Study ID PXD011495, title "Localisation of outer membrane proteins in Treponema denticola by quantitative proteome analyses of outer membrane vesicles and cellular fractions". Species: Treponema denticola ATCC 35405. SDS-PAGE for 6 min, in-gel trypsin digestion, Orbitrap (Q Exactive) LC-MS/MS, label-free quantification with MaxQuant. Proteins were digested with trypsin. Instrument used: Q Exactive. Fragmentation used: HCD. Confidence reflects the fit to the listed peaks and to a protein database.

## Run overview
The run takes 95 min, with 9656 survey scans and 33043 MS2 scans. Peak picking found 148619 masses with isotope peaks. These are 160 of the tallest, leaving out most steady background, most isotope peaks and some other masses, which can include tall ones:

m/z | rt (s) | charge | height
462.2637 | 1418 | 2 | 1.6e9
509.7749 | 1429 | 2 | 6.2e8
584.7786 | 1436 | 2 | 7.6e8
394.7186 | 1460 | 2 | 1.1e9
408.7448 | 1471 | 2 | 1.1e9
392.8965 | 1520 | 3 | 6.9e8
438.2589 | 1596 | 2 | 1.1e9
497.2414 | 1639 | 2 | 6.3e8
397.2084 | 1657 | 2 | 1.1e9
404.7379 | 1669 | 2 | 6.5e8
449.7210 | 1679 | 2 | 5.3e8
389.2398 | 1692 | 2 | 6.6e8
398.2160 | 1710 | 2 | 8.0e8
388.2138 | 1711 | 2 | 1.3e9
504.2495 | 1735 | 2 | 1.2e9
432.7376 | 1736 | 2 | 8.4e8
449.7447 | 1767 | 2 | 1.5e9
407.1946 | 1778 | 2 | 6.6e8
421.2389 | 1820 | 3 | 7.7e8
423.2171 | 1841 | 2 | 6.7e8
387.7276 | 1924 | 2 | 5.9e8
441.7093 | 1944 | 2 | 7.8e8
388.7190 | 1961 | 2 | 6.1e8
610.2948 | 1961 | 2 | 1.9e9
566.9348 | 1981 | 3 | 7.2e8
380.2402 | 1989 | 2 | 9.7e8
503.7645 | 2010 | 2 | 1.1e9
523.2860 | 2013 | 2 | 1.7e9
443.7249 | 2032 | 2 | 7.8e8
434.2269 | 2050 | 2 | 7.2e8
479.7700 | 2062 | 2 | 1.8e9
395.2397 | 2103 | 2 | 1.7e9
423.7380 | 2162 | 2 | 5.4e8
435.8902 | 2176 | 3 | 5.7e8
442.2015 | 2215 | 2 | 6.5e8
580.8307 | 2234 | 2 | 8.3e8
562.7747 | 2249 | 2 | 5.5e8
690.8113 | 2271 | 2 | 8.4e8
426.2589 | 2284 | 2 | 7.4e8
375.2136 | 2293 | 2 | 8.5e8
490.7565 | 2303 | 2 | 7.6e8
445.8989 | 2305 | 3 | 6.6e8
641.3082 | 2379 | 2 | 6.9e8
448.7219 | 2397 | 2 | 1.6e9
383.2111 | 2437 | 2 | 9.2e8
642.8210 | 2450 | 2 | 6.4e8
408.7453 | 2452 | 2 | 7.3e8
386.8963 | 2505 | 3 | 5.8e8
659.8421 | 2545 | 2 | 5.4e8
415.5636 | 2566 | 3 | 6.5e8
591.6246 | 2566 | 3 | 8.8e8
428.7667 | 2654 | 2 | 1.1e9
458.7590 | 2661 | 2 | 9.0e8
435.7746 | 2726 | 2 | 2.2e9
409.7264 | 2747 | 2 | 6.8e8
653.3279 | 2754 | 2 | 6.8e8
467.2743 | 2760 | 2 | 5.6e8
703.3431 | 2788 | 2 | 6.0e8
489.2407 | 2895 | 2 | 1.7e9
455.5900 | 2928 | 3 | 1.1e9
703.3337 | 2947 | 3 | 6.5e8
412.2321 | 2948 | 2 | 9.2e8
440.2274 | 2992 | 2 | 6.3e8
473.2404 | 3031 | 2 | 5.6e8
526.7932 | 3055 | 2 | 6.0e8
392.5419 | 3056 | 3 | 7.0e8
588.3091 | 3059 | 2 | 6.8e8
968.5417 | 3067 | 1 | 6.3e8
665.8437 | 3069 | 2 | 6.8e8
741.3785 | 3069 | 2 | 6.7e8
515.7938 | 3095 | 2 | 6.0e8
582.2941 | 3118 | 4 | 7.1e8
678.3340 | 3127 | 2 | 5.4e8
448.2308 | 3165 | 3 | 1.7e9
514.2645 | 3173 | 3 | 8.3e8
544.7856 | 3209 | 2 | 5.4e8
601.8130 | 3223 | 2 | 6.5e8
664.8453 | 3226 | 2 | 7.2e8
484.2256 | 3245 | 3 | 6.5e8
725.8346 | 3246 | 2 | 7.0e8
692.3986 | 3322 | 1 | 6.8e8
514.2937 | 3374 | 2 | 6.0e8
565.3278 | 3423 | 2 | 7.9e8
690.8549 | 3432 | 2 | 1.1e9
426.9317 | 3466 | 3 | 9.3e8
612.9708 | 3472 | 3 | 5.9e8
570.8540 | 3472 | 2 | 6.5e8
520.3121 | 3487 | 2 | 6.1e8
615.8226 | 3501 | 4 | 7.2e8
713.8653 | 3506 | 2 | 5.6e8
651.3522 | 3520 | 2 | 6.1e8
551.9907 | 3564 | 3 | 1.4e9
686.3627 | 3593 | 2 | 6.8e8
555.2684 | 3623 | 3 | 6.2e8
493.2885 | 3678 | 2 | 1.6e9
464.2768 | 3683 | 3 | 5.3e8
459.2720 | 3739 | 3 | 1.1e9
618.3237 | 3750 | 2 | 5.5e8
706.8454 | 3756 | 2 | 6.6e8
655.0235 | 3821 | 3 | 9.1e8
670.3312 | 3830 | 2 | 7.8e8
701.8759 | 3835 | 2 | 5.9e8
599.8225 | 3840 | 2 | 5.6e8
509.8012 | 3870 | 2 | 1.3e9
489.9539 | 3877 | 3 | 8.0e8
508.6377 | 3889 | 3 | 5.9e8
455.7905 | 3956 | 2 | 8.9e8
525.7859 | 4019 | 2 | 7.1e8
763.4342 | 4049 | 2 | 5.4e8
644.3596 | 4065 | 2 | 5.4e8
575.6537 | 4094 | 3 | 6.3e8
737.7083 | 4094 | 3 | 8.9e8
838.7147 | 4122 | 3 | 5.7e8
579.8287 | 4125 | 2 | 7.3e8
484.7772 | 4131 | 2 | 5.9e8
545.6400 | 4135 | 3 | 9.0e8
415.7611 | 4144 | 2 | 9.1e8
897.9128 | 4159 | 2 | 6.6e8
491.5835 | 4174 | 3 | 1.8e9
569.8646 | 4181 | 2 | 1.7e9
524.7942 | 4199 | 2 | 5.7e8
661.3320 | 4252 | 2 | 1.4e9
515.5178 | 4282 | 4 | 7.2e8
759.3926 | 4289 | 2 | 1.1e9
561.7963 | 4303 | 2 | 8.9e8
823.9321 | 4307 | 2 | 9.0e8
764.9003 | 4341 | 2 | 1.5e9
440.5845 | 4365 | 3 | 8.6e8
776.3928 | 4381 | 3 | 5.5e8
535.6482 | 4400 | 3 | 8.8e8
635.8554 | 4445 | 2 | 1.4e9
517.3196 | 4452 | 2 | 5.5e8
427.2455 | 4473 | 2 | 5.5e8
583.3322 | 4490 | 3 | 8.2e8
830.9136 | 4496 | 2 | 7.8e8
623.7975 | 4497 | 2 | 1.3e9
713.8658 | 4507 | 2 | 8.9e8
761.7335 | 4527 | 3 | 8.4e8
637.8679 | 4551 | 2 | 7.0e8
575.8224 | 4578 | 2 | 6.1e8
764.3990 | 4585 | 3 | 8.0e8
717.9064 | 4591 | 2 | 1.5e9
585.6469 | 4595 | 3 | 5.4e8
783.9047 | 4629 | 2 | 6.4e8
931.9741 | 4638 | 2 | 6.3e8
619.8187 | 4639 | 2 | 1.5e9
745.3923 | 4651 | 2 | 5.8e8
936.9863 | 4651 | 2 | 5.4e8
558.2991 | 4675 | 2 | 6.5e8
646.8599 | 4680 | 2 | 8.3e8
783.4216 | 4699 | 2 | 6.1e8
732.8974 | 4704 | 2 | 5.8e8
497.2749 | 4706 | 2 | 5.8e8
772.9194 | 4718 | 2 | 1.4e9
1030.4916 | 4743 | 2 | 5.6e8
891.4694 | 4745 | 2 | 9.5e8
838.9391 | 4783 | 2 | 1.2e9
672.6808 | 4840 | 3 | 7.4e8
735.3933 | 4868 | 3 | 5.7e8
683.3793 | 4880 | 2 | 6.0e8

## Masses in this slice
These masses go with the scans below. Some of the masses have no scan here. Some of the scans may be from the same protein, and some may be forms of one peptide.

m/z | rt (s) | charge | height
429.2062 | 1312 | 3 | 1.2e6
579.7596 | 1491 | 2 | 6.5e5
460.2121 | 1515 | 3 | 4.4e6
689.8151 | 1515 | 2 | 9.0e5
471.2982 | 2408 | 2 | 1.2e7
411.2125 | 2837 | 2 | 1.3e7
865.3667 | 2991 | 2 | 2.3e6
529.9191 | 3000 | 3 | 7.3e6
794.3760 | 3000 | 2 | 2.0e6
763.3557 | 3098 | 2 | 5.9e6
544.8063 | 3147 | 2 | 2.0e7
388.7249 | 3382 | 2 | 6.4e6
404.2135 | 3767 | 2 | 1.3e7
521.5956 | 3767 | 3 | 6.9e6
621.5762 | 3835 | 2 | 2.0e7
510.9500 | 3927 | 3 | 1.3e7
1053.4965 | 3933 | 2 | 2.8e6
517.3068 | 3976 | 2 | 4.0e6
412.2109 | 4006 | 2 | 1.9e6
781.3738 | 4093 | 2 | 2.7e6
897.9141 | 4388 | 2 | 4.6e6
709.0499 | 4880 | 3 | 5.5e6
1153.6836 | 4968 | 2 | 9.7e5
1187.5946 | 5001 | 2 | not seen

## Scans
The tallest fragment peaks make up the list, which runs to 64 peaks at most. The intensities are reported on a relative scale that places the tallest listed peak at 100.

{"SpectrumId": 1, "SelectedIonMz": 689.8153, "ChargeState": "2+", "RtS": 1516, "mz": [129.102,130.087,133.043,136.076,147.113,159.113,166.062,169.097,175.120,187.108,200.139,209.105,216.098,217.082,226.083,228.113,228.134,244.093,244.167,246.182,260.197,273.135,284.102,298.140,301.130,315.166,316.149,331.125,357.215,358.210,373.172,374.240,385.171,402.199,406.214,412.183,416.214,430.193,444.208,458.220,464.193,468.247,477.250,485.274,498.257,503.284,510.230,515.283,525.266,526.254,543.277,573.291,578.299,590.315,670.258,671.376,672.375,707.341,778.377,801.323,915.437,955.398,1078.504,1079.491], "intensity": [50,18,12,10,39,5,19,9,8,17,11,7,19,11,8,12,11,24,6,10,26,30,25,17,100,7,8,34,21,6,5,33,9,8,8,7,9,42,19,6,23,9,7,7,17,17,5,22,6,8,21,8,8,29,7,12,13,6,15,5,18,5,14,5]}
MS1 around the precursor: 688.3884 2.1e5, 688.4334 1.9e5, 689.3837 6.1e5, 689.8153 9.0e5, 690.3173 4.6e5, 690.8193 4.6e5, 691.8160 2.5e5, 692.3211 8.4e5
Match: YHYHAETAC[Carbamidomethyl]VK
How sure: very high
Lower-ranked matches: none found
From: Aldehyde oxidase and xanthine dehydrogenase family protein (TDE_0726, Q73PS0)
Assigned peaks: {"y_1-H2O": 129.102, "y_1-NH3": 130.087, "imm. C(cam)": 133.043, "imm. Y": 136.076, "y_1": 147.113, "y_2": 246.182, "a_2": 273.135, "b_2": 301.130, "int(AETA)": 373.172, "y_3": 406.214, "y_8++": 458.220, "b_3": 464.193, "y_4": 477.250, "y_5": 578.299, "y_6": 707.341, "y_7": 778.377, "y_8": 915.437, "b_8-H2O": 955.398, "y_9": 1078.504}

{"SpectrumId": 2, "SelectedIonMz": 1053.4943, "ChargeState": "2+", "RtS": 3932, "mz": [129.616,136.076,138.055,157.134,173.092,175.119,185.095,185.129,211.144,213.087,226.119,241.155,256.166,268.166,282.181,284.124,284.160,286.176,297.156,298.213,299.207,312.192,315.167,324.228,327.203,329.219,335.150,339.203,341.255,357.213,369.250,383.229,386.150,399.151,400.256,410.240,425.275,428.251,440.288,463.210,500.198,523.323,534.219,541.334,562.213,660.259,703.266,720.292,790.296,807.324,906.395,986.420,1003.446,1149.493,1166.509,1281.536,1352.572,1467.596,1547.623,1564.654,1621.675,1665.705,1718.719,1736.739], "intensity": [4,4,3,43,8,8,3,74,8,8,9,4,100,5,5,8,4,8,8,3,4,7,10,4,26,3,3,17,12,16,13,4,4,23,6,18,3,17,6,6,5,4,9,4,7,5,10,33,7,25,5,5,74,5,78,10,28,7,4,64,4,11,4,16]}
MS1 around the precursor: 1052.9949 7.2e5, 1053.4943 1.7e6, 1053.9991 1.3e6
Match: AIAIATPDADYPVSPC[Carbamidomethyl]GAC[Carbamidomethyl]R as its M+1 isotope
How sure: very high
Lower-ranked matches: none found
From: Cytidine deaminase (cdd, Q73LD4)
Assigned peaks: {"imm. Y": 136.076, "a_2": 157.134, "int(AT)": 173.092, "y_1": 175.119, "b_2": 185.129, "int(PD)": 213.087, "b_3": 256.166, "int(IAT-H2O)": 268.166, "int(PDA)": 284.124, "int(PVS)": 284.160, "int(IAT)": 286.176, "int(IAI)": 298.213, "y_2": 335.150, "a_4": 341.255, "int(AIAT)": 357.213, "b_4": 369.250, "int(IATP)": 383.229, "int(PC[Carbamidomethyl]GA)": 386.150, "int(PDAD)": 399.151, "b_5": 440.288, "y_4": 463.210, "b_6-H2O": 523.323, "b_6": 541.334, "int(PDADY)": 562.213, "y_6-NH3": 703.266, "y_6": 720.292, "y_7-NH3": 790.296, "y_7": 807.324, "y_8": 906.395, "y_9-NH3": 986.420, "y_9": 1003.446, "y_10-NH3": 1149.493, "y_10": 1166.509, "y_11": 1281.536, "y_12": 1352.572, "y_13": 1467.596, "y_14-NH3": 1547.623, "y_14": 1564.654, "y_15": 1665.705, "y_16-H2O": 1718.719, "y_16": 1736.739}

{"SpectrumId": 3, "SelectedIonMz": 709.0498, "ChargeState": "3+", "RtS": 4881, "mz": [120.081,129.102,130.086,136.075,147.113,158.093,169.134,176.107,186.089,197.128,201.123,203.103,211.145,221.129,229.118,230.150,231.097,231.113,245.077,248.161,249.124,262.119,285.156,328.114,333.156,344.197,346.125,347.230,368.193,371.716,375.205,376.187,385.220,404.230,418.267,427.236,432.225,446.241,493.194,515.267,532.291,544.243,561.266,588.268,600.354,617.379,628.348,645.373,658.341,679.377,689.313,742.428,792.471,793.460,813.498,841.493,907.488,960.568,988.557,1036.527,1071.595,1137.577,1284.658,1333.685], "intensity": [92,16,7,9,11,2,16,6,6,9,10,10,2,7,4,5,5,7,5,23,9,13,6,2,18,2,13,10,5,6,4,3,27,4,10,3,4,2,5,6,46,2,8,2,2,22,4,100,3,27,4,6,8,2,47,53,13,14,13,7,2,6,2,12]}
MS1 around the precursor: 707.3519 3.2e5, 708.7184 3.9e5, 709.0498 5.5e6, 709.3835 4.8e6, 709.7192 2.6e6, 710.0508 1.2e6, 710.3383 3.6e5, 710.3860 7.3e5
Match: RIDFLPVFTEDIFNAVTK
How sure: very high
Lower-ranked matches: none found
From: Aldehyde oxidase and xanthine dehydrogenase family protein (TDE_0726, Q73PS0)
Assigned peaks: {"imm. F": 120.081, "y_1-H2O": 129.102, "y_1-NH3": 130.086, "y_1": 147.113, "int(NA-CO)": 158.093, "int(PV-CO)": 169.134, "int(NA)": 186.089, "int(PV)": 197.128, "y_4-NH3++": 201.123, "int(TE-CO)": 203.103, "int(LP)": 211.145, "int(FT-CO)": 221.129, "int(ID)": 229.118, "y_2-H2O": 230.150, "int(TE)": 231.097, "int(FT-H2O)": 231.113, "int(ED)": 245.077, "y_2": 248.161, "int(FT)": 249.124, "int(FN)": 262.119, "int(NAV)": 285.156, "int(TED-H2O)": 328.114, "int(FNA)": 333.156, "int(PVF)": 344.197, "int(TED)": 346.125, "y_3": 347.230, "b_3-NH3": 368.193, "b_6++": 371.716, "int(IFN)": 375.205, "int(IDF)": 376.187, "b_3": 385.220, "y_4": 418.267, "int(FNAV)": 432.225, "int(IFNA)": 446.241, "int(FTED)": 493.194, "b_4-NH3": 515.267, "b_4": 532.291, "a_5": 617.379, "b_5-NH3": 628.348, "b_5": 645.373, "b_11-H2O++": 658.341, "y_6": 679.377, "int(PVFTED)": 689.313, "b_6": 742.428, "y_7": 792.471, "a_7": 813.498, "b_7": 841.493, "y_8": 907.488, "a_8": 960.568, "b_8": 988.557, "y_9": 1036.527, "b_9-H2O": 1071.595, "y_10": 1137.577, "y_11": 1284.658, "b_11": 1333.685}

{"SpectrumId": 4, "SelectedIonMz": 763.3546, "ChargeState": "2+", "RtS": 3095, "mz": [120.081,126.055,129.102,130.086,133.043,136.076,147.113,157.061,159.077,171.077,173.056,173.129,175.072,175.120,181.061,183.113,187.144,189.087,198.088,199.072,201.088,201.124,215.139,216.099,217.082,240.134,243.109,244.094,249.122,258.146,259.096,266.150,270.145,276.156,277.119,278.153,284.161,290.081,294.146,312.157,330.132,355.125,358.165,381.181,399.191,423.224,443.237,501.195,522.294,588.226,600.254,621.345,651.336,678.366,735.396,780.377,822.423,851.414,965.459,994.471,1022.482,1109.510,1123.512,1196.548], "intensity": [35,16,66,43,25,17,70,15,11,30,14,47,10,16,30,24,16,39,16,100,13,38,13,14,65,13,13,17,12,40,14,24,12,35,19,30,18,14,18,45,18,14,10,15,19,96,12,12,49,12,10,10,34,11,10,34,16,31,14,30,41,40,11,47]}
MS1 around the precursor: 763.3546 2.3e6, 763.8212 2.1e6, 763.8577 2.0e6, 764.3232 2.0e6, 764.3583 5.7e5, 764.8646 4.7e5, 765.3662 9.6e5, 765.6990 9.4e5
Match: ESLSSGNAEEVFEK
How sure: very high
Lower-ranked matches: none found
From: Aldehyde oxidase and xanthine dehydrogenase family protein (TDE_0726, Q73PS0)
Assigned peaks: {"imm. F": 120.081, "y_1-H2O": 129.102, "y_1-NH3": 130.086, "y_1": 147.113, "int(SS-H2O)": 157.061, "int(SL-CO)": 173.129, "int(SS)": 175.072, "int(SL-H2O)": 183.113, "a_2": 189.087, "b_2-H2O": 199.072, "int(AE)": 201.088, "int(SL)": 201.124, "b_2": 217.082, "int(GNA)": 243.109, "int(FE-CO)": 249.122, "y_2-H2O": 258.146, "y_2": 276.156, "int(FE)": 277.119, "b_3-H2O": 312.157, "int(AEE)": 330.132, "b_4-H2O": 399.191, "y_3": 423.224, "y_4": 522.294, "y_5": 651.336, "y_6": 780.377, "y_7": 851.414, "y_8": 965.459, "y_9": 1022.482, "y_10": 1109.510, "y_11": 1196.548}

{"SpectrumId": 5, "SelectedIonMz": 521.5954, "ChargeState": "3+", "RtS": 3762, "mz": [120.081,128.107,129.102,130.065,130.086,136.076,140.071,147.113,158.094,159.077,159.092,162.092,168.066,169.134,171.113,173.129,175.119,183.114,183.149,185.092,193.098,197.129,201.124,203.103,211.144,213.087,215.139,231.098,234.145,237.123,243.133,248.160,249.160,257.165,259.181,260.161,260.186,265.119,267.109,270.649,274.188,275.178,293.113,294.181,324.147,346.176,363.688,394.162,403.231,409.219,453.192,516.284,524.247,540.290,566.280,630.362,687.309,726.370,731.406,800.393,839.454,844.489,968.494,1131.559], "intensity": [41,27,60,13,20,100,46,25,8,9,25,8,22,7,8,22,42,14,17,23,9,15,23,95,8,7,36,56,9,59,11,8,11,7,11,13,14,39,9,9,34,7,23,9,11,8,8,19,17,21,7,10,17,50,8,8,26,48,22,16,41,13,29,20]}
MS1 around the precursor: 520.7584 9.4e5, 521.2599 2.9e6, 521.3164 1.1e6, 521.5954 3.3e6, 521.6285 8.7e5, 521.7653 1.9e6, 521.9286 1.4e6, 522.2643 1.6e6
Match: TEVTYELWHEVR as its M+1 isotope
How sure: very high
Lower-ranked matches: none found
From: Sulfatase-modifying factor enzyme-like domain-containing protein (TDE_2515, Q73JX2)
Assigned peaks: {"imm. Y": 136.076, "y_1-NH3": 158.094, "imm. W": 159.092, "int(VT-CO)": 173.129, "y_1": 175.119, "int(VT-H2O)": 183.114, "int(VT)": 201.124, "a_2": 203.103, "b_2-H2O": 213.087, "int(EL-CO)": 215.139, "b_2": 231.098, "int(TY-CO)": 237.123, "int(EL)": 243.133, "int(TY)": 265.119, "int(HE)": 267.109, "y_4++": 270.649, "y_2": 274.188, "int(YE)": 293.113, "int(WH)": 324.147, "y_5++": 363.688, "int(TYE)": 394.162, "y_3": 403.231, "int(WHE)": 453.192, "y_4": 540.290, "y_8++": 566.280, "y_5": 726.370, "y_6": 839.454, "y_7": 968.494, "y_8": 1131.559}

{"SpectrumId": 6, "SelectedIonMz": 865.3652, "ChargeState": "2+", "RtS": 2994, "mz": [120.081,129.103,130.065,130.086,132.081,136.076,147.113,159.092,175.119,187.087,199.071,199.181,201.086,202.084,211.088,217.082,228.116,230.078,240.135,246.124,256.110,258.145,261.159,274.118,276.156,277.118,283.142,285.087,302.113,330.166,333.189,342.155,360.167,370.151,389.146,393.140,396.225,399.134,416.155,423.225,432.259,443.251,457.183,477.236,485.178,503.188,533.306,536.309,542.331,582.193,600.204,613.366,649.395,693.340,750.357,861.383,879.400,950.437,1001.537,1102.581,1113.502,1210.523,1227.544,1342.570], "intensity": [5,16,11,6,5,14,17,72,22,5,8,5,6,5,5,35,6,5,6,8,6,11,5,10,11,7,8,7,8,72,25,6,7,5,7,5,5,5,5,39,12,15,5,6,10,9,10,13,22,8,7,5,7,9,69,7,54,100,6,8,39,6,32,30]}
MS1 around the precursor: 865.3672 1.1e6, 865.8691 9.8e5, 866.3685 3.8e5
Match: GGSWDNYAEGC[Carbamidomethyl]TVGTR
How sure: very high
Lower-ranked matches: none found
From: Sulfatase-modifying factor enzyme-like domain-containing protein (TDE_2515, Q73JX2)
Assigned peaks: {"imm. Y": 136.076, "imm. W": 159.092, "y_1": 175.119, "int(AE)": 201.086, "b_3": 202.084, "int(DN)": 230.078, "int(TVG-H2O)": 240.135, "int(SW-CO)": 246.124, "int(SW-H2O)": 256.110, "int(TVG)": 258.145, "int(SW)": 274.118, "int(WD)": 302.113, "y_3": 333.189, "b_4-H2O": 370.151, "int(SWD)": 389.146, "int(DNY)": 393.140, "int(WDN)": 416.155, "y_4": 432.259, "b_5-H2O": 485.178, "b_5": 503.188, "y_5": 533.306, "b_6-NH3": 600.204, "y_6": 693.340, "y_7": 750.357, "y_8-H2O": 861.383, "y_8": 879.400, "y_9": 950.437, "y_10": 1113.502, "y_11-NH3": 1210.523, "y_11": 1227.544, "y_12": 1342.570}

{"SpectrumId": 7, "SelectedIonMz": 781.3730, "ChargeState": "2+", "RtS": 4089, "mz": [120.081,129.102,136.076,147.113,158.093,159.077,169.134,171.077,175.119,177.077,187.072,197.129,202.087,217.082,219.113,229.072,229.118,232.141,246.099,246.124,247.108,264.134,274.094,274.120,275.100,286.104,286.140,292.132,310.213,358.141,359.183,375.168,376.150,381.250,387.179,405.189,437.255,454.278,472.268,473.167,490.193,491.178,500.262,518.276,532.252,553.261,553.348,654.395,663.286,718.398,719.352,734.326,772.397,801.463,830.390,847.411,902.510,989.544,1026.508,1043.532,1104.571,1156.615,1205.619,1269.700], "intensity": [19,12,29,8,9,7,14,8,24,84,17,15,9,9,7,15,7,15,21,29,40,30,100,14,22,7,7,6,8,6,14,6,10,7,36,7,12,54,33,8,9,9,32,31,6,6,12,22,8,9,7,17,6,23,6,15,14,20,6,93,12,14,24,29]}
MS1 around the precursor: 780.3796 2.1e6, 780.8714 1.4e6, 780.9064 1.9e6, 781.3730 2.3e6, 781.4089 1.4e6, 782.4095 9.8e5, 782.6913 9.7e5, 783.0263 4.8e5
Match: no peptide assigned

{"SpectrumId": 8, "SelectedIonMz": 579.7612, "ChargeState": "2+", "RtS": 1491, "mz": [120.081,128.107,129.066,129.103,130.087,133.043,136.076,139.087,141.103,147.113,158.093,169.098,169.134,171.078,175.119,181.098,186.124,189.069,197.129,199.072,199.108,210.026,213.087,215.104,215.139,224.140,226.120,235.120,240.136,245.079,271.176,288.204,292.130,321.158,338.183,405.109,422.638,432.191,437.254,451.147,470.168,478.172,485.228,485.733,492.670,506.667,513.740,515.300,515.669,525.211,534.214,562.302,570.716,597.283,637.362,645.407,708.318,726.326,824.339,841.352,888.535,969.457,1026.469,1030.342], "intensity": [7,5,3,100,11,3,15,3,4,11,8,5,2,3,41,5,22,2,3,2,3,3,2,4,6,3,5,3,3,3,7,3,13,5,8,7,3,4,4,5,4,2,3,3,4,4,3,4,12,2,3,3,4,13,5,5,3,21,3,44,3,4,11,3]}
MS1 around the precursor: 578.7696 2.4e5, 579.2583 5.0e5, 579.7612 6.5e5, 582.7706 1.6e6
Match: MGKDEC[Carbamidomethyl]VYR as its M+1 isotope
How sure: very high
Lower-ranked matches: none found
From: Sulfatase-modifying factor enzyme-like domain-containing protein (TDE_2515, Q73JX2)
Assigned peaks: {"imm. C(cam)": 133.043, "imm. Y": 136.076, "y_1-NH3": 158.093, "y_1": 175.119, "b_2": 189.069, "y_2-NH3": 321.158, "y_2": 338.183, "int(DEC[Carbamidomethyl])": 405.109, "b_4": 432.191, "y_3": 437.254, "y_7++": 485.228, "y_7++ iso1": 485.733, "y_8++": 513.740, "y_4": 597.283, "y_5-H2O": 708.318, "y_5": 726.326, "y_6": 841.352, "y_7": 969.457, "y_8": 1026.469}

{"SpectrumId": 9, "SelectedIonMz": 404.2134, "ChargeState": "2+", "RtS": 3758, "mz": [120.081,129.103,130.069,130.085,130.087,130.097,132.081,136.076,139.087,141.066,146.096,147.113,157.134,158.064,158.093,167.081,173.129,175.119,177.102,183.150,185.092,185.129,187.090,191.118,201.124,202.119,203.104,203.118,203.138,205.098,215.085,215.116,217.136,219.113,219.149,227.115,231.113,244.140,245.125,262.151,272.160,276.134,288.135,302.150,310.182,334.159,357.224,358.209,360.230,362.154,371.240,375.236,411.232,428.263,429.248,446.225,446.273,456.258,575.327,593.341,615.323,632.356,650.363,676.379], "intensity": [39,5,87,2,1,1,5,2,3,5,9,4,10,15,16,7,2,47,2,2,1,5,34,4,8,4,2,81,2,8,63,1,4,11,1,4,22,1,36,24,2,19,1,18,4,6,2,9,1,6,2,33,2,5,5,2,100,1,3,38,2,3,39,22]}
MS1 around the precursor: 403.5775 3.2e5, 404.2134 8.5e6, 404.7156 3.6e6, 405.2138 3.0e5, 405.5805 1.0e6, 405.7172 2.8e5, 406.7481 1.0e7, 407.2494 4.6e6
Match: [Delta:H(2)C(2)]-MGFAISR
How sure: high
Lower-ranked matches: none found
From: Small ribosomal subunit protein uS4 (rpsD, Q73LC2)
Assigned peaks: {"imm. F": 120.081, "a_1": 130.069, "int(AI-CO)": 157.134, "b_1": 158.064, "y_1-NH3": 158.093, "int(IS-CO)": 173.129, "y_1": 175.119, "int(GF-CO)": 177.102, "int(AI)": 185.129, "a_2": 187.090, "int(FA-CO)": 191.118, "int(IS)": 201.124, "int(GF)": 205.098, "b_2": 215.085, "int(FA)": 219.113, "y_2-H2O": 244.140, "y_2-NH3": 245.125, "y_2": 262.151, "int(AIS)": 272.160, "int(GFA)": 276.134, "a_3": 334.159, "y_3-H2O": 357.224, "y_3-NH3": 358.209, "b_3": 362.154, "y_3": 375.236, "y_4-H2O": 428.263, "y_4-NH3": 429.248, "y_4": 446.273, "y_5-H2O": 575.327, "y_5": 593.341, "y_6-H2O": 632.356, "y_6": 650.363}

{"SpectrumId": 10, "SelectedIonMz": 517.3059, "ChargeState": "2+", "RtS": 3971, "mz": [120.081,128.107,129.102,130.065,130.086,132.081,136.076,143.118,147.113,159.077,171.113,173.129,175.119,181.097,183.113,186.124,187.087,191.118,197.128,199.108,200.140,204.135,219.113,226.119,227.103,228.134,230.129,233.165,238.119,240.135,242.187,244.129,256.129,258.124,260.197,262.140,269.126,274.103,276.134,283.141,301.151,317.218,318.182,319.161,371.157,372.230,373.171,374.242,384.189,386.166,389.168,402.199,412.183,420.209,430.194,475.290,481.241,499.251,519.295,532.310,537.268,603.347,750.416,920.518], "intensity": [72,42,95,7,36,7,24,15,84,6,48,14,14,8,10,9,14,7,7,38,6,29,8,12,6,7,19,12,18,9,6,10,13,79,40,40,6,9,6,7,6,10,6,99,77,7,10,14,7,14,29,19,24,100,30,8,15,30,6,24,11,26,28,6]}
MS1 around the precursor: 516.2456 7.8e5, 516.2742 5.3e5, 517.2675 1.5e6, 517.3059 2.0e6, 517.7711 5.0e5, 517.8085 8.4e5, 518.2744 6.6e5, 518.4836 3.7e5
Match: LGIFAGTGIGK
How sure: very high
Lower-ranked matches: none found
From: Flagellum-specific ATP synthase (fliI, Q73ND7)
Assigned peaks: {"imm. F": 120.081, "y_1-H2O": 129.102, "y_1-NH3": 130.086, "a_2": 143.118, "y_1": 147.113, "b_2": 171.113, "y_2-H2O": 186.124, "y_2": 204.135, "int(GIG)": 228.134, "int(FAG)": 276.134, "y_3": 317.218, "int(GIF)": 318.182, "y_4": 374.242, "y_5": 475.290, "y_6": 532.310, "y_7": 603.347, "y_8": 750.416, "y_10": 920.518}

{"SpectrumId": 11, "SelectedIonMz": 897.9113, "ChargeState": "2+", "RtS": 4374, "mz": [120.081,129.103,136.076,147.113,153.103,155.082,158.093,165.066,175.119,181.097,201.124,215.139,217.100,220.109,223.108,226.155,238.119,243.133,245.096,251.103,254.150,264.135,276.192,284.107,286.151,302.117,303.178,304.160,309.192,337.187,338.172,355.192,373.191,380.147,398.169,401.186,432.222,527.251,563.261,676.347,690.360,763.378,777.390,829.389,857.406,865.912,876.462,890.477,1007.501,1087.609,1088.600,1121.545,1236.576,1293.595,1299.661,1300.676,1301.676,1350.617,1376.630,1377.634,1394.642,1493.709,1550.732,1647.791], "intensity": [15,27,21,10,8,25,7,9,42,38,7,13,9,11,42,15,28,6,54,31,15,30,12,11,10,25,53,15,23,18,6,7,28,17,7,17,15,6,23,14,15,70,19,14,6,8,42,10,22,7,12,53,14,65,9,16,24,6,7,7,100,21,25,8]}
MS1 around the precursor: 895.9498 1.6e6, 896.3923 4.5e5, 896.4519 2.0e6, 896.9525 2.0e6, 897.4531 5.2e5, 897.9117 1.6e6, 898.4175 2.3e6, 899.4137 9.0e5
Match: M[Oxidation]PGVTGDNMISLMEQR
How sure: very high
Lower-ranked matches: none found
From: Small ribosomal subunit protein uS4 (rpsD, Q73LC2)
Assigned peaks: {"int(PG)": 155.082, "y_1-NH3": 158.093, "y_1": 175.119, "b_2-CH4SO": 181.097, "int(VT)": 201.124, "a_2": 217.100, "b_3-CH4SO": 238.119, "b_2": 245.096, "int(PGV)": 254.150, "b_3-H2O": 284.107, "y_2-NH3": 286.151, "b_3": 302.117, "y_2": 303.178, "b_4-CH4SO": 337.187, "a_4": 373.191, "b_4": 401.186, "y_3": 432.222, "int(PGVTGD)": 527.251, "y_4": 563.261, "y_5": 676.347, "y_6": 763.378, "precursor-CH4SO++": 865.912, "y_7": 876.462, "y_8": 1007.501, "y_9": 1121.545, "y_10": 1236.576, "y_11": 1293.595, "y_12-H2O": 1376.630, "y_12-H2O iso1": 1377.634, "y_12": 1394.642, "y_13": 1493.709, "y_14": 1550.732, "y_15": 1647.791}

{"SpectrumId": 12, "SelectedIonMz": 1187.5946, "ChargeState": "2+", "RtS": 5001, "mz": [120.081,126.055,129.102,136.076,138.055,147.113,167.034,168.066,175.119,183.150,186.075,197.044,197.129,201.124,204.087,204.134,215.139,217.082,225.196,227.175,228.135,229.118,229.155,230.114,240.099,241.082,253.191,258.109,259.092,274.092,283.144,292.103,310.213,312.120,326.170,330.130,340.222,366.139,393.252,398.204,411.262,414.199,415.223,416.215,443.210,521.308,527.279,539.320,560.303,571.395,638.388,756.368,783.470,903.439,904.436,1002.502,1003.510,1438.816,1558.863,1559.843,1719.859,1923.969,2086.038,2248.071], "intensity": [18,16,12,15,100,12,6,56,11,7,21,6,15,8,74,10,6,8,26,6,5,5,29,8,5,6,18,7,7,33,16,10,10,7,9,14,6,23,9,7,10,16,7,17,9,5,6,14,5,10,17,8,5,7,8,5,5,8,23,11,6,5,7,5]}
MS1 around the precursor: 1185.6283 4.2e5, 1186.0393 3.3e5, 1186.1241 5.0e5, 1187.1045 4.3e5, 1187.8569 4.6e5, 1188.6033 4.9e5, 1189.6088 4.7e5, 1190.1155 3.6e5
Match: none found

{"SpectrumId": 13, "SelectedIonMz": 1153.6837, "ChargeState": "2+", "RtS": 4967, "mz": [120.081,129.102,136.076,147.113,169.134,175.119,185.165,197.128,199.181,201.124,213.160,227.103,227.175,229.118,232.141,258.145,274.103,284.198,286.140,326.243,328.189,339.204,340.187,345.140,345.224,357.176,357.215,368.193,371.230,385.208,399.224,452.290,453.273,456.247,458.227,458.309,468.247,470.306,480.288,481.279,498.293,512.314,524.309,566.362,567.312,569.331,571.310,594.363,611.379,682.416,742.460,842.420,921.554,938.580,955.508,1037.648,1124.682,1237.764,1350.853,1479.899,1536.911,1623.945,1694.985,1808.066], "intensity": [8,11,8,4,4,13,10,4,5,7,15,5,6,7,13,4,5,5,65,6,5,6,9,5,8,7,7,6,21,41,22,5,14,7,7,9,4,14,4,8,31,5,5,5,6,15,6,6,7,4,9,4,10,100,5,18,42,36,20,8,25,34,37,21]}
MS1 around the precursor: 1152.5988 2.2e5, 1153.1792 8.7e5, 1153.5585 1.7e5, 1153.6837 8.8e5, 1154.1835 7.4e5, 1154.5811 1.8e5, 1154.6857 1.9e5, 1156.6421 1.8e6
Match: IGDLVIASGEILSVPVGNILLGR as its M+1 isotope
How sure: very high
Lower-ranked matches: none found
From: Flagellum-specific ATP synthase (fliI, Q73ND7)
Assigned peaks: {"int(VP-CO)": 169.134, "y_1": 175.119, "int(LV-CO)": 185.165, "int(VP)": 197.128, "int(IL-CO)": 199.181, "int(LS)": 201.124, "int(LV)": 213.160, "int(IL)": 227.175, "int(DL)": 229.118, "y_2": 232.141, "a_3": 258.145, "int(SGE)": 274.103, "int(VIA)": 284.198, "b_3": 286.140, "int(LVI)": 326.243, "int(DLV)": 328.189, "int(ASGE)": 345.140, "y_3": 345.224, "int(PVGN)": 368.193, "a_4": 371.230, "int(GDLV)": 385.208, "b_4": 399.224, "y_4": 458.309, "b_5-H2O": 480.288, "int(PVGNI)": 481.279, "b_5": 498.293, "int(PVGNIL)": 594.363, "b_6": 611.379, "b_7": 682.416, "y_7": 742.460, "y_9-NH3": 921.554, "y_9": 938.580, "b_10": 955.508, "y_10": 1037.648, "y_11": 1124.682, "y_12": 1237.764, "y_13": 1350.853, "y_14": 1479.899, "y_15": 1536.911, "y_16": 1623.945, "y_17": 1694.985, "y_18": 1808.066}

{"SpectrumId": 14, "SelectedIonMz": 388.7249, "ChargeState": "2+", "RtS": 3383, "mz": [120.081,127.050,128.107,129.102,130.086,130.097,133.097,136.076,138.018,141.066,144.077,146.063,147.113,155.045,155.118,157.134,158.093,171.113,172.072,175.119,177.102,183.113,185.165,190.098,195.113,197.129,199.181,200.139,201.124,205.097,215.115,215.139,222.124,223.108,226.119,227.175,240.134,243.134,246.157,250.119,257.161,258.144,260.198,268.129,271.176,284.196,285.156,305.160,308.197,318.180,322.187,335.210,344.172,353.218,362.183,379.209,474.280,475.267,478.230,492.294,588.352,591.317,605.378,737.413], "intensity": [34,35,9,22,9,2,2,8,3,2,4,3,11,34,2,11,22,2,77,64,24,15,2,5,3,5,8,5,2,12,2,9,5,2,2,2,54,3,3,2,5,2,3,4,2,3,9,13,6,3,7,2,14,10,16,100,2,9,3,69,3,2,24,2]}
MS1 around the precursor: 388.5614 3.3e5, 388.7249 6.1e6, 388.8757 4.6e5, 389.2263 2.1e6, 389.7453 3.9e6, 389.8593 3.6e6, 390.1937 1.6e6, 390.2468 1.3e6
Match: GNLLGFR
How sure: very high
Lower-ranked matches: none found
From: Sulfatase-modifying factor enzyme-like domain-containing protein (TDE_2515, Q73JX2)
Assigned peaks: {"imm. F": 120.081, "a_2": 144.077, "b_2-NH3": 155.045, "y_1-NH3": 158.093, "int(LG)": 171.113, "b_2": 172.072, "y_1": 175.119, "int(GF-CO)": 177.102, "int(LL-CO)": 199.181, "int(GF)": 205.097, "int(LL)": 227.175, "a_3": 257.161, "b_3-NH3": 268.129, "int(LLG)": 284.196, "b_3": 285.156, "y_2-NH3": 305.160, "int(LGF)": 318.180, "y_2": 322.187, "y_3-NH3": 362.183, "y_3": 379.209, "y_4-H2O": 474.280, "y_4-NH3": 475.267, "y_4": 492.294, "y_5-NH3": 588.352, "y_5": 605.378}

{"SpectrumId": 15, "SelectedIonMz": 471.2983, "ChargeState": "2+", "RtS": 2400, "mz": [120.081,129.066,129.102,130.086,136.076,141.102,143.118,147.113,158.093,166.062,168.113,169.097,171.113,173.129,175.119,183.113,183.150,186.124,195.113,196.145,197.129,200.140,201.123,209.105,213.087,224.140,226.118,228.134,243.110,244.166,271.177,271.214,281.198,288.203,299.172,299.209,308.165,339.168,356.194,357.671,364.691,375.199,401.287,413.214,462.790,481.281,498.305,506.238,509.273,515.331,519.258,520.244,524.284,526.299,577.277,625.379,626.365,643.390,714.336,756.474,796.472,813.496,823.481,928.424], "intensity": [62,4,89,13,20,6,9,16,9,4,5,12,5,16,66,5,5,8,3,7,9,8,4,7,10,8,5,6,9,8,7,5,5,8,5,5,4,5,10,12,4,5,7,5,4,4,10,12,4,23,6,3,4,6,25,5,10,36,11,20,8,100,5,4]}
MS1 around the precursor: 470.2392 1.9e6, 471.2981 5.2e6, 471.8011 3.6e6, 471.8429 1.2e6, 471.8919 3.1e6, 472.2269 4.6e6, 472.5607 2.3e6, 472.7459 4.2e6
Match: KGIQNLIR
How sure: very high
Lower-ranked matches: none found
From: Small ribosomal subunit protein uS4 (rpsD, Q73LC2)
Assigned peaks: {"int(GI-CO)": 143.118, "y_1-NH3": 158.093, "b_2-H2O": 168.113, "b_2-NH3": 169.097, "int(GI)": 171.113, "y_1": 175.119, "b_2": 186.124, "int(NL-CO)": 200.140, "int(NL)": 228.134, "int(QN)": 243.110, "y_2-NH3": 271.177, "a_3": 271.214, "b_3-H2O": 281.198, "y_2": 288.203, "int(GIQ)": 299.172, "b_3": 299.209, "int(IQN)": 356.194, "y_3": 401.287, "int(GIQN)": 413.214, "precursor-NH3++": 462.790, "y_4-NH3": 498.305, "y_4": 515.331, "b_5-NH3": 524.284, "y_5-NH3": 626.365, "y_5": 643.390, "y_6": 756.474, "y_7-NH3": 796.472, "y_7": 813.496}
Probably co-isolated: QLM[Oxidation]PDVHAMAER, charge 3, m/z 471.89; its peaks: y_3 375.199, y_4 506.238, y_5 577.277, y_6 714.336

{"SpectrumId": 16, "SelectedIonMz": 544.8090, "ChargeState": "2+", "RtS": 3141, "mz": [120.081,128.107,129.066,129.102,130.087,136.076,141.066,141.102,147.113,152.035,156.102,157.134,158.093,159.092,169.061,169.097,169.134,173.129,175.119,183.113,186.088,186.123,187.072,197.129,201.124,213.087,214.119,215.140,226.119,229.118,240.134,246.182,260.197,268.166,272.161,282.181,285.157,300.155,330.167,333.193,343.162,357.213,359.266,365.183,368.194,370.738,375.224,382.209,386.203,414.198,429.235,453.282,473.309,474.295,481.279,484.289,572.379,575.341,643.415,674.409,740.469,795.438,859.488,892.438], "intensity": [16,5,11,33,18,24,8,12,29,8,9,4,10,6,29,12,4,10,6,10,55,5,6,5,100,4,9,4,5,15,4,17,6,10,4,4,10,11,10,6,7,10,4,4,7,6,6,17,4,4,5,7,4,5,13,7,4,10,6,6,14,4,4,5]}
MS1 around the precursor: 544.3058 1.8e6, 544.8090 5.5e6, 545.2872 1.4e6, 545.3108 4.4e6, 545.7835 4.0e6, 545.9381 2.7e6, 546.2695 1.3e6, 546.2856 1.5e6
Match: GQYPAVNVLK
How sure: very high
Lower-ranked matches: none found
From: Flagellum-specific ATP synthase (fliI, Q73ND7)
Assigned peaks: {"y_1-H2O": 129.102, "y_1-NH3": 130.087, "imm. Y": 136.076, "y_1": 147.113, "a_2": 158.093, "b_2-NH3": 169.061, "b_2": 186.088, "y_2": 260.197, "int(PAV)": 268.166, "int(AVN)": 285.157, "y_3": 359.266, "y_7++": 370.738, "int(PAVN)": 382.209, "y_4": 473.309, "int(PAVNV)": 481.279, "y_5": 572.379, "y_6": 643.415, "y_7": 740.469}

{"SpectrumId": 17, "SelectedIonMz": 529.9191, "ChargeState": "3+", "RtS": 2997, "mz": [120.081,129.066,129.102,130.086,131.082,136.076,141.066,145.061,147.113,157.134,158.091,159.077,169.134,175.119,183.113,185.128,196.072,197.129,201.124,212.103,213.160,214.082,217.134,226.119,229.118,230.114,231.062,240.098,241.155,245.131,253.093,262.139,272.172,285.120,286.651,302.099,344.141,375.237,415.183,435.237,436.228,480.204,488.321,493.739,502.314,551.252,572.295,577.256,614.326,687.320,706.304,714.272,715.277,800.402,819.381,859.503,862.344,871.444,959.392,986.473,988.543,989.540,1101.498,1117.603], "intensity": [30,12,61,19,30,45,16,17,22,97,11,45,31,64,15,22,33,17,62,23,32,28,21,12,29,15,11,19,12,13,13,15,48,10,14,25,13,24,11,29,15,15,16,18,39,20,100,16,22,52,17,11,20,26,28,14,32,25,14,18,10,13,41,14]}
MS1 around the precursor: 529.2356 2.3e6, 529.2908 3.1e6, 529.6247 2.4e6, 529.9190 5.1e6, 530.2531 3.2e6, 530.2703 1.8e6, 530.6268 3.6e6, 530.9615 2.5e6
Match: GSSAAIDDAIDHYPR
How sure: very high
Lower-ranked matches: none found
From: Flagellum-specific ATP synthase (fliI, Q73ND7)
Assigned peaks: {"imm. Y": 136.076, "b_2": 145.061, "y_1-NH3": 158.091, "y_1": 175.119, "int(SAA-H2O)": 212.103, "b_3-H2O": 214.082, "int(SAA)": 230.114, "y_2": 272.172, "b_4-H2O": 285.120, "y_4++": 286.651, "int(DDA)": 302.099, "int(AIDD)": 415.183, "y_3": 435.237, "y_7++": 436.228, "y_8++": 493.739, "y_9++": 551.252, "y_4": 572.295, "b_12++": 577.256, "y_5": 687.320, "y_6": 800.402, "y_7": 871.444, "y_8": 986.473, "y_9": 1101.498}

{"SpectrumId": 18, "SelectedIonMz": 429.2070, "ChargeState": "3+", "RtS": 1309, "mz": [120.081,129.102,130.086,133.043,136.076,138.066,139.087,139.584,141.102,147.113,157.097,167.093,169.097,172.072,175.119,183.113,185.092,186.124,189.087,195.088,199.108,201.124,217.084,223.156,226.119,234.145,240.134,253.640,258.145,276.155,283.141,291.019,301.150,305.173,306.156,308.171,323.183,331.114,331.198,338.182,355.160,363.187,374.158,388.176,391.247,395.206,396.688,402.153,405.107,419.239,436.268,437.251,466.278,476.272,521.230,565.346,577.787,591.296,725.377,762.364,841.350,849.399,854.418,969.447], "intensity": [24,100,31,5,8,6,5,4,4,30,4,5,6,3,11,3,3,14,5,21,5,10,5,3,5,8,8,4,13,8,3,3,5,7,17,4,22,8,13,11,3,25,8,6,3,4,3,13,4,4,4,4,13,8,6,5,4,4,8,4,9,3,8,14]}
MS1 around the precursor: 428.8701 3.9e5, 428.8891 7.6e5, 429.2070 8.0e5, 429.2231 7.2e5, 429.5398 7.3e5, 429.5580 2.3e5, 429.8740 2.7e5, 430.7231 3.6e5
Match: MGKDEC[Carbamidomethyl]VYRK
How sure: very high
Lower-ranked matches: none found
From: Sulfatase-modifying factor enzyme-like domain-containing protein (TDE_2515, Q73JX2)
Assigned peaks: {"y_1-H2O": 129.102, "y_1-NH3": 130.086, "imm. C(cam)": 133.043, "imm. Y": 136.076, "y_1": 147.113, "int(GKD)": 301.150, "b_7-NH3++": 402.153, "int(DEC[Carbamidomethyl])": 405.107, "int(VYR)": 419.239, "y_3": 466.278, "y_4": 565.346, "y_9++": 577.787, "y_5": 725.377, "y_6": 854.418, "y_7": 969.447}

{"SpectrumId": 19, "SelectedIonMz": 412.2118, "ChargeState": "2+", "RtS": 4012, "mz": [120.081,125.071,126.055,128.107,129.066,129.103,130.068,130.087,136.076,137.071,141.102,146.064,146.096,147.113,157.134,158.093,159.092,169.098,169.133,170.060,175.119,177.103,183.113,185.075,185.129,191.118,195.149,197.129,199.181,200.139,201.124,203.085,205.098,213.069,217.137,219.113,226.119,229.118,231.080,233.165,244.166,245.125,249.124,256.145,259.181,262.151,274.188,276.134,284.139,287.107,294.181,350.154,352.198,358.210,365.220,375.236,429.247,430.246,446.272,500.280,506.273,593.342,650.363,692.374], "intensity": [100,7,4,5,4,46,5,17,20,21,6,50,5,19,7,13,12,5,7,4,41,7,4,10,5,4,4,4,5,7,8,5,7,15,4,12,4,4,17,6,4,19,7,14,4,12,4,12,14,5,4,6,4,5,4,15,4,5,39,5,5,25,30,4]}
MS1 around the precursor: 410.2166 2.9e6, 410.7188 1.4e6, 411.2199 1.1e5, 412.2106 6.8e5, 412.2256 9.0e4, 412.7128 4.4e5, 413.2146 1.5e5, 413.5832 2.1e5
Against scan 9, this peptide measures about 16.00 Da heavier. Shared peaks include scan 9's y_1, y_2, y_3, y_4, y_5 and y_6. Shifted by that mass: scan 9's b_2 to 231.080.
Match: [Acetyl]-MGFAISR
How sure: high
Lower-ranked matches: none found
From: Small ribosomal subunit protein uS4 (rpsD, Q73LC2)
Assigned peaks: {"imm. F": 120.081, "a_1": 146.064, "int(AI-CO)": 157.134, "y_1-NH3": 158.093, "y_1": 175.119, "int(GF-CO)": 177.103, "int(IS-H2O)": 183.113, "int(AI)": 185.129, "int(FA-CO)": 191.118, "int(IS)": 201.124, "a_2": 203.085, "int(GF)": 205.098, "b_2-H2O": 213.069, "int(FA)": 219.113, "b_2": 231.080, "y_2-NH3": 245.125, "y_2": 262.151, "int(GFA)": 276.134, "a_3": 350.154, "y_3-NH3": 358.210, "y_3": 375.236, "y_4-NH3": 429.247, "y_4": 446.272, "y_5": 593.342, "y_6": 650.363}

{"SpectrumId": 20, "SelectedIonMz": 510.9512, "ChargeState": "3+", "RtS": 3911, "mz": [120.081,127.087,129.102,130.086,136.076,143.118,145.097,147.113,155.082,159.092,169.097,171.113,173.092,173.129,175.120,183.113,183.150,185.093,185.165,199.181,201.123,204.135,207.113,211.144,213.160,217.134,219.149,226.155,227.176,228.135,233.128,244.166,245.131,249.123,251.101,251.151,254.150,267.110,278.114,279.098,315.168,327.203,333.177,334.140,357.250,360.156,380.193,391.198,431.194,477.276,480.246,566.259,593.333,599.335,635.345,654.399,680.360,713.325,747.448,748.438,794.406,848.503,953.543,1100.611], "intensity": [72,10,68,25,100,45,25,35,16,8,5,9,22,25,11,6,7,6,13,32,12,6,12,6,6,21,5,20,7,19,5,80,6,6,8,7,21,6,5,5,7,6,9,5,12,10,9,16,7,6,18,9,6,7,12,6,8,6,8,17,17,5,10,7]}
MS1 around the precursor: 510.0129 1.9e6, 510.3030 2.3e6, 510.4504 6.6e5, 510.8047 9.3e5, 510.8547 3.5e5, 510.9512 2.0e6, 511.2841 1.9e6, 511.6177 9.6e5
Match: GIYPFDALHELKK
How sure: very high
Lower-ranked matches: none found
From: Cytidine deaminase (cdd, Q73LD4)
Assigned peaks: {"imm. F": 120.081, "y_1-H2O": 129.102, "y_1-NH3": 130.086, "imm. Y": 136.076, "a_2": 143.118, "y_1": 147.113, "b_2": 171.113, "int(FDA)": 334.140, "int(PFD)": 360.156, "int(LHE)": 380.193, "int(PFDA)": 431.194, "y_8++": 477.276, "y_10++": 599.335, "y_5": 654.399, "y_8": 953.543, "y_9": 1100.611}

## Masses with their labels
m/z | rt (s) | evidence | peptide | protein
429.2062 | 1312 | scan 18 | MGKDEC[Carbamidomethyl]VYRK | Sulfatase-modifying factor enzyme-like domain-containing protein (Q73JX2)
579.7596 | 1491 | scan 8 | MGKDEC[Carbamidomethyl]VYR as its M+1 isotope | Sulfatase-modifying factor enzyme-like domain-containing protein (Q73JX2)
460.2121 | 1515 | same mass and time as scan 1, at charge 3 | YHYHAETAC[Carbamidomethyl]VK | Aldehyde oxidase and xanthine dehydrogenase family protein (Q73PS0)
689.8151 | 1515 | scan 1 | YHYHAETAC[Carbamidomethyl]VK | Aldehyde oxidase and xanthine dehydrogenase family protein (Q73PS0)
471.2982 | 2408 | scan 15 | KGIQNLIR | rpsD
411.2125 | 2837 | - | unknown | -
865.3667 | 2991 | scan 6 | GGSWDNYAEGC[Carbamidomethyl]TVGTR | Sulfatase-modifying factor enzyme-like domain-containing protein (Q73JX2)
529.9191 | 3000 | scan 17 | GSSAAIDDAIDHYPR | fliI
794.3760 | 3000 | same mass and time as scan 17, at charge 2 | GSSAAIDDAIDHYPR | fliI
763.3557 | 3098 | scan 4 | ESLSSGNAEEVFEK | Aldehyde oxidase and xanthine dehydrogenase family protein (Q73PS0)
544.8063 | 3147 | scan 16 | GQYPAVNVLK | fliI
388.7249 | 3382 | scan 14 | GNLLGFR | Sulfatase-modifying factor enzyme-like domain-containing protein (Q73JX2)
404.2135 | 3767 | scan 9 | [Delta:H(2)C(2)]-MGFAISR | rpsD
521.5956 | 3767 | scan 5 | TEVTYELWHEVR as its M+1 isotope | Sulfatase-modifying factor enzyme-like domain-containing protein (Q73JX2)
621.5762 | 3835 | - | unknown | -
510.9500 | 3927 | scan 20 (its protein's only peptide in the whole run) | GIYPFDALHELKK | cdd (rests on one peptide)
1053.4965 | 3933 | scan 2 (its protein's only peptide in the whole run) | AIAIATPDADYPVSPC[Carbamidomethyl]GAC[Carbamidomethyl]R as its M+1 isotope | cdd (rests on one peptide)
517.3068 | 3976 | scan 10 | LGIFAGTGIGK | fliI
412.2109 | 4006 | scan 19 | [Acetyl]-MGFAISR | rpsD
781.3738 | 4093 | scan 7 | unknown | -
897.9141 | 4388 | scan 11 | M[Oxidation]PGVTGDNMISLMEQR | rpsD
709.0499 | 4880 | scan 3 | RIDFLPVFTEDIFNAVTK | Aldehyde oxidase and xanthine dehydrogenase family protein (Q73PS0)
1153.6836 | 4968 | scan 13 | IGDLVIASGEILSVPVGNILLGR as its M+1 isotope | fliI
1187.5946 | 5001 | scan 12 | unknown | -

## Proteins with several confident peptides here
- Scans 1, 3 and 4: 3 peptides of Aldehyde oxidase and xanthine dehydrogenase family protein (TDE_0726, Q73PS0). These scans cover residues 127-140, 155-165 and 671-688 of its 695 residues.
- Scans 2 and 20: 2 peptides of Cytidine deaminase (cdd, Q73LD4). These scans cover residues 76-95 and 124-136 of its 136 residues.
- Scans 5, 6, 8, 14 and 18: 5 peptides of Sulfatase-modifying factor enzyme-like domain-containing protein (TDE_2515, Q73JX2). These scans cover residues 89-100, 165-174, 326-341 and 350-356 of its 361 residues.
- Scans 9, 11, 15 and 19: 3 peptides of Small ribosomal subunit protein uS4 (rpsD, Q73LC2). These scans cover residues 81-96, 104-110 and 148-155 of its 206 residues.
- Scans 10, 13, 16 and 17: 4 peptides of Flagellum-specific ATP synthase (fliI, Q73ND7). These scans cover residues 81-103, 162-172, 343-352 and 395-409 of its 474 residues.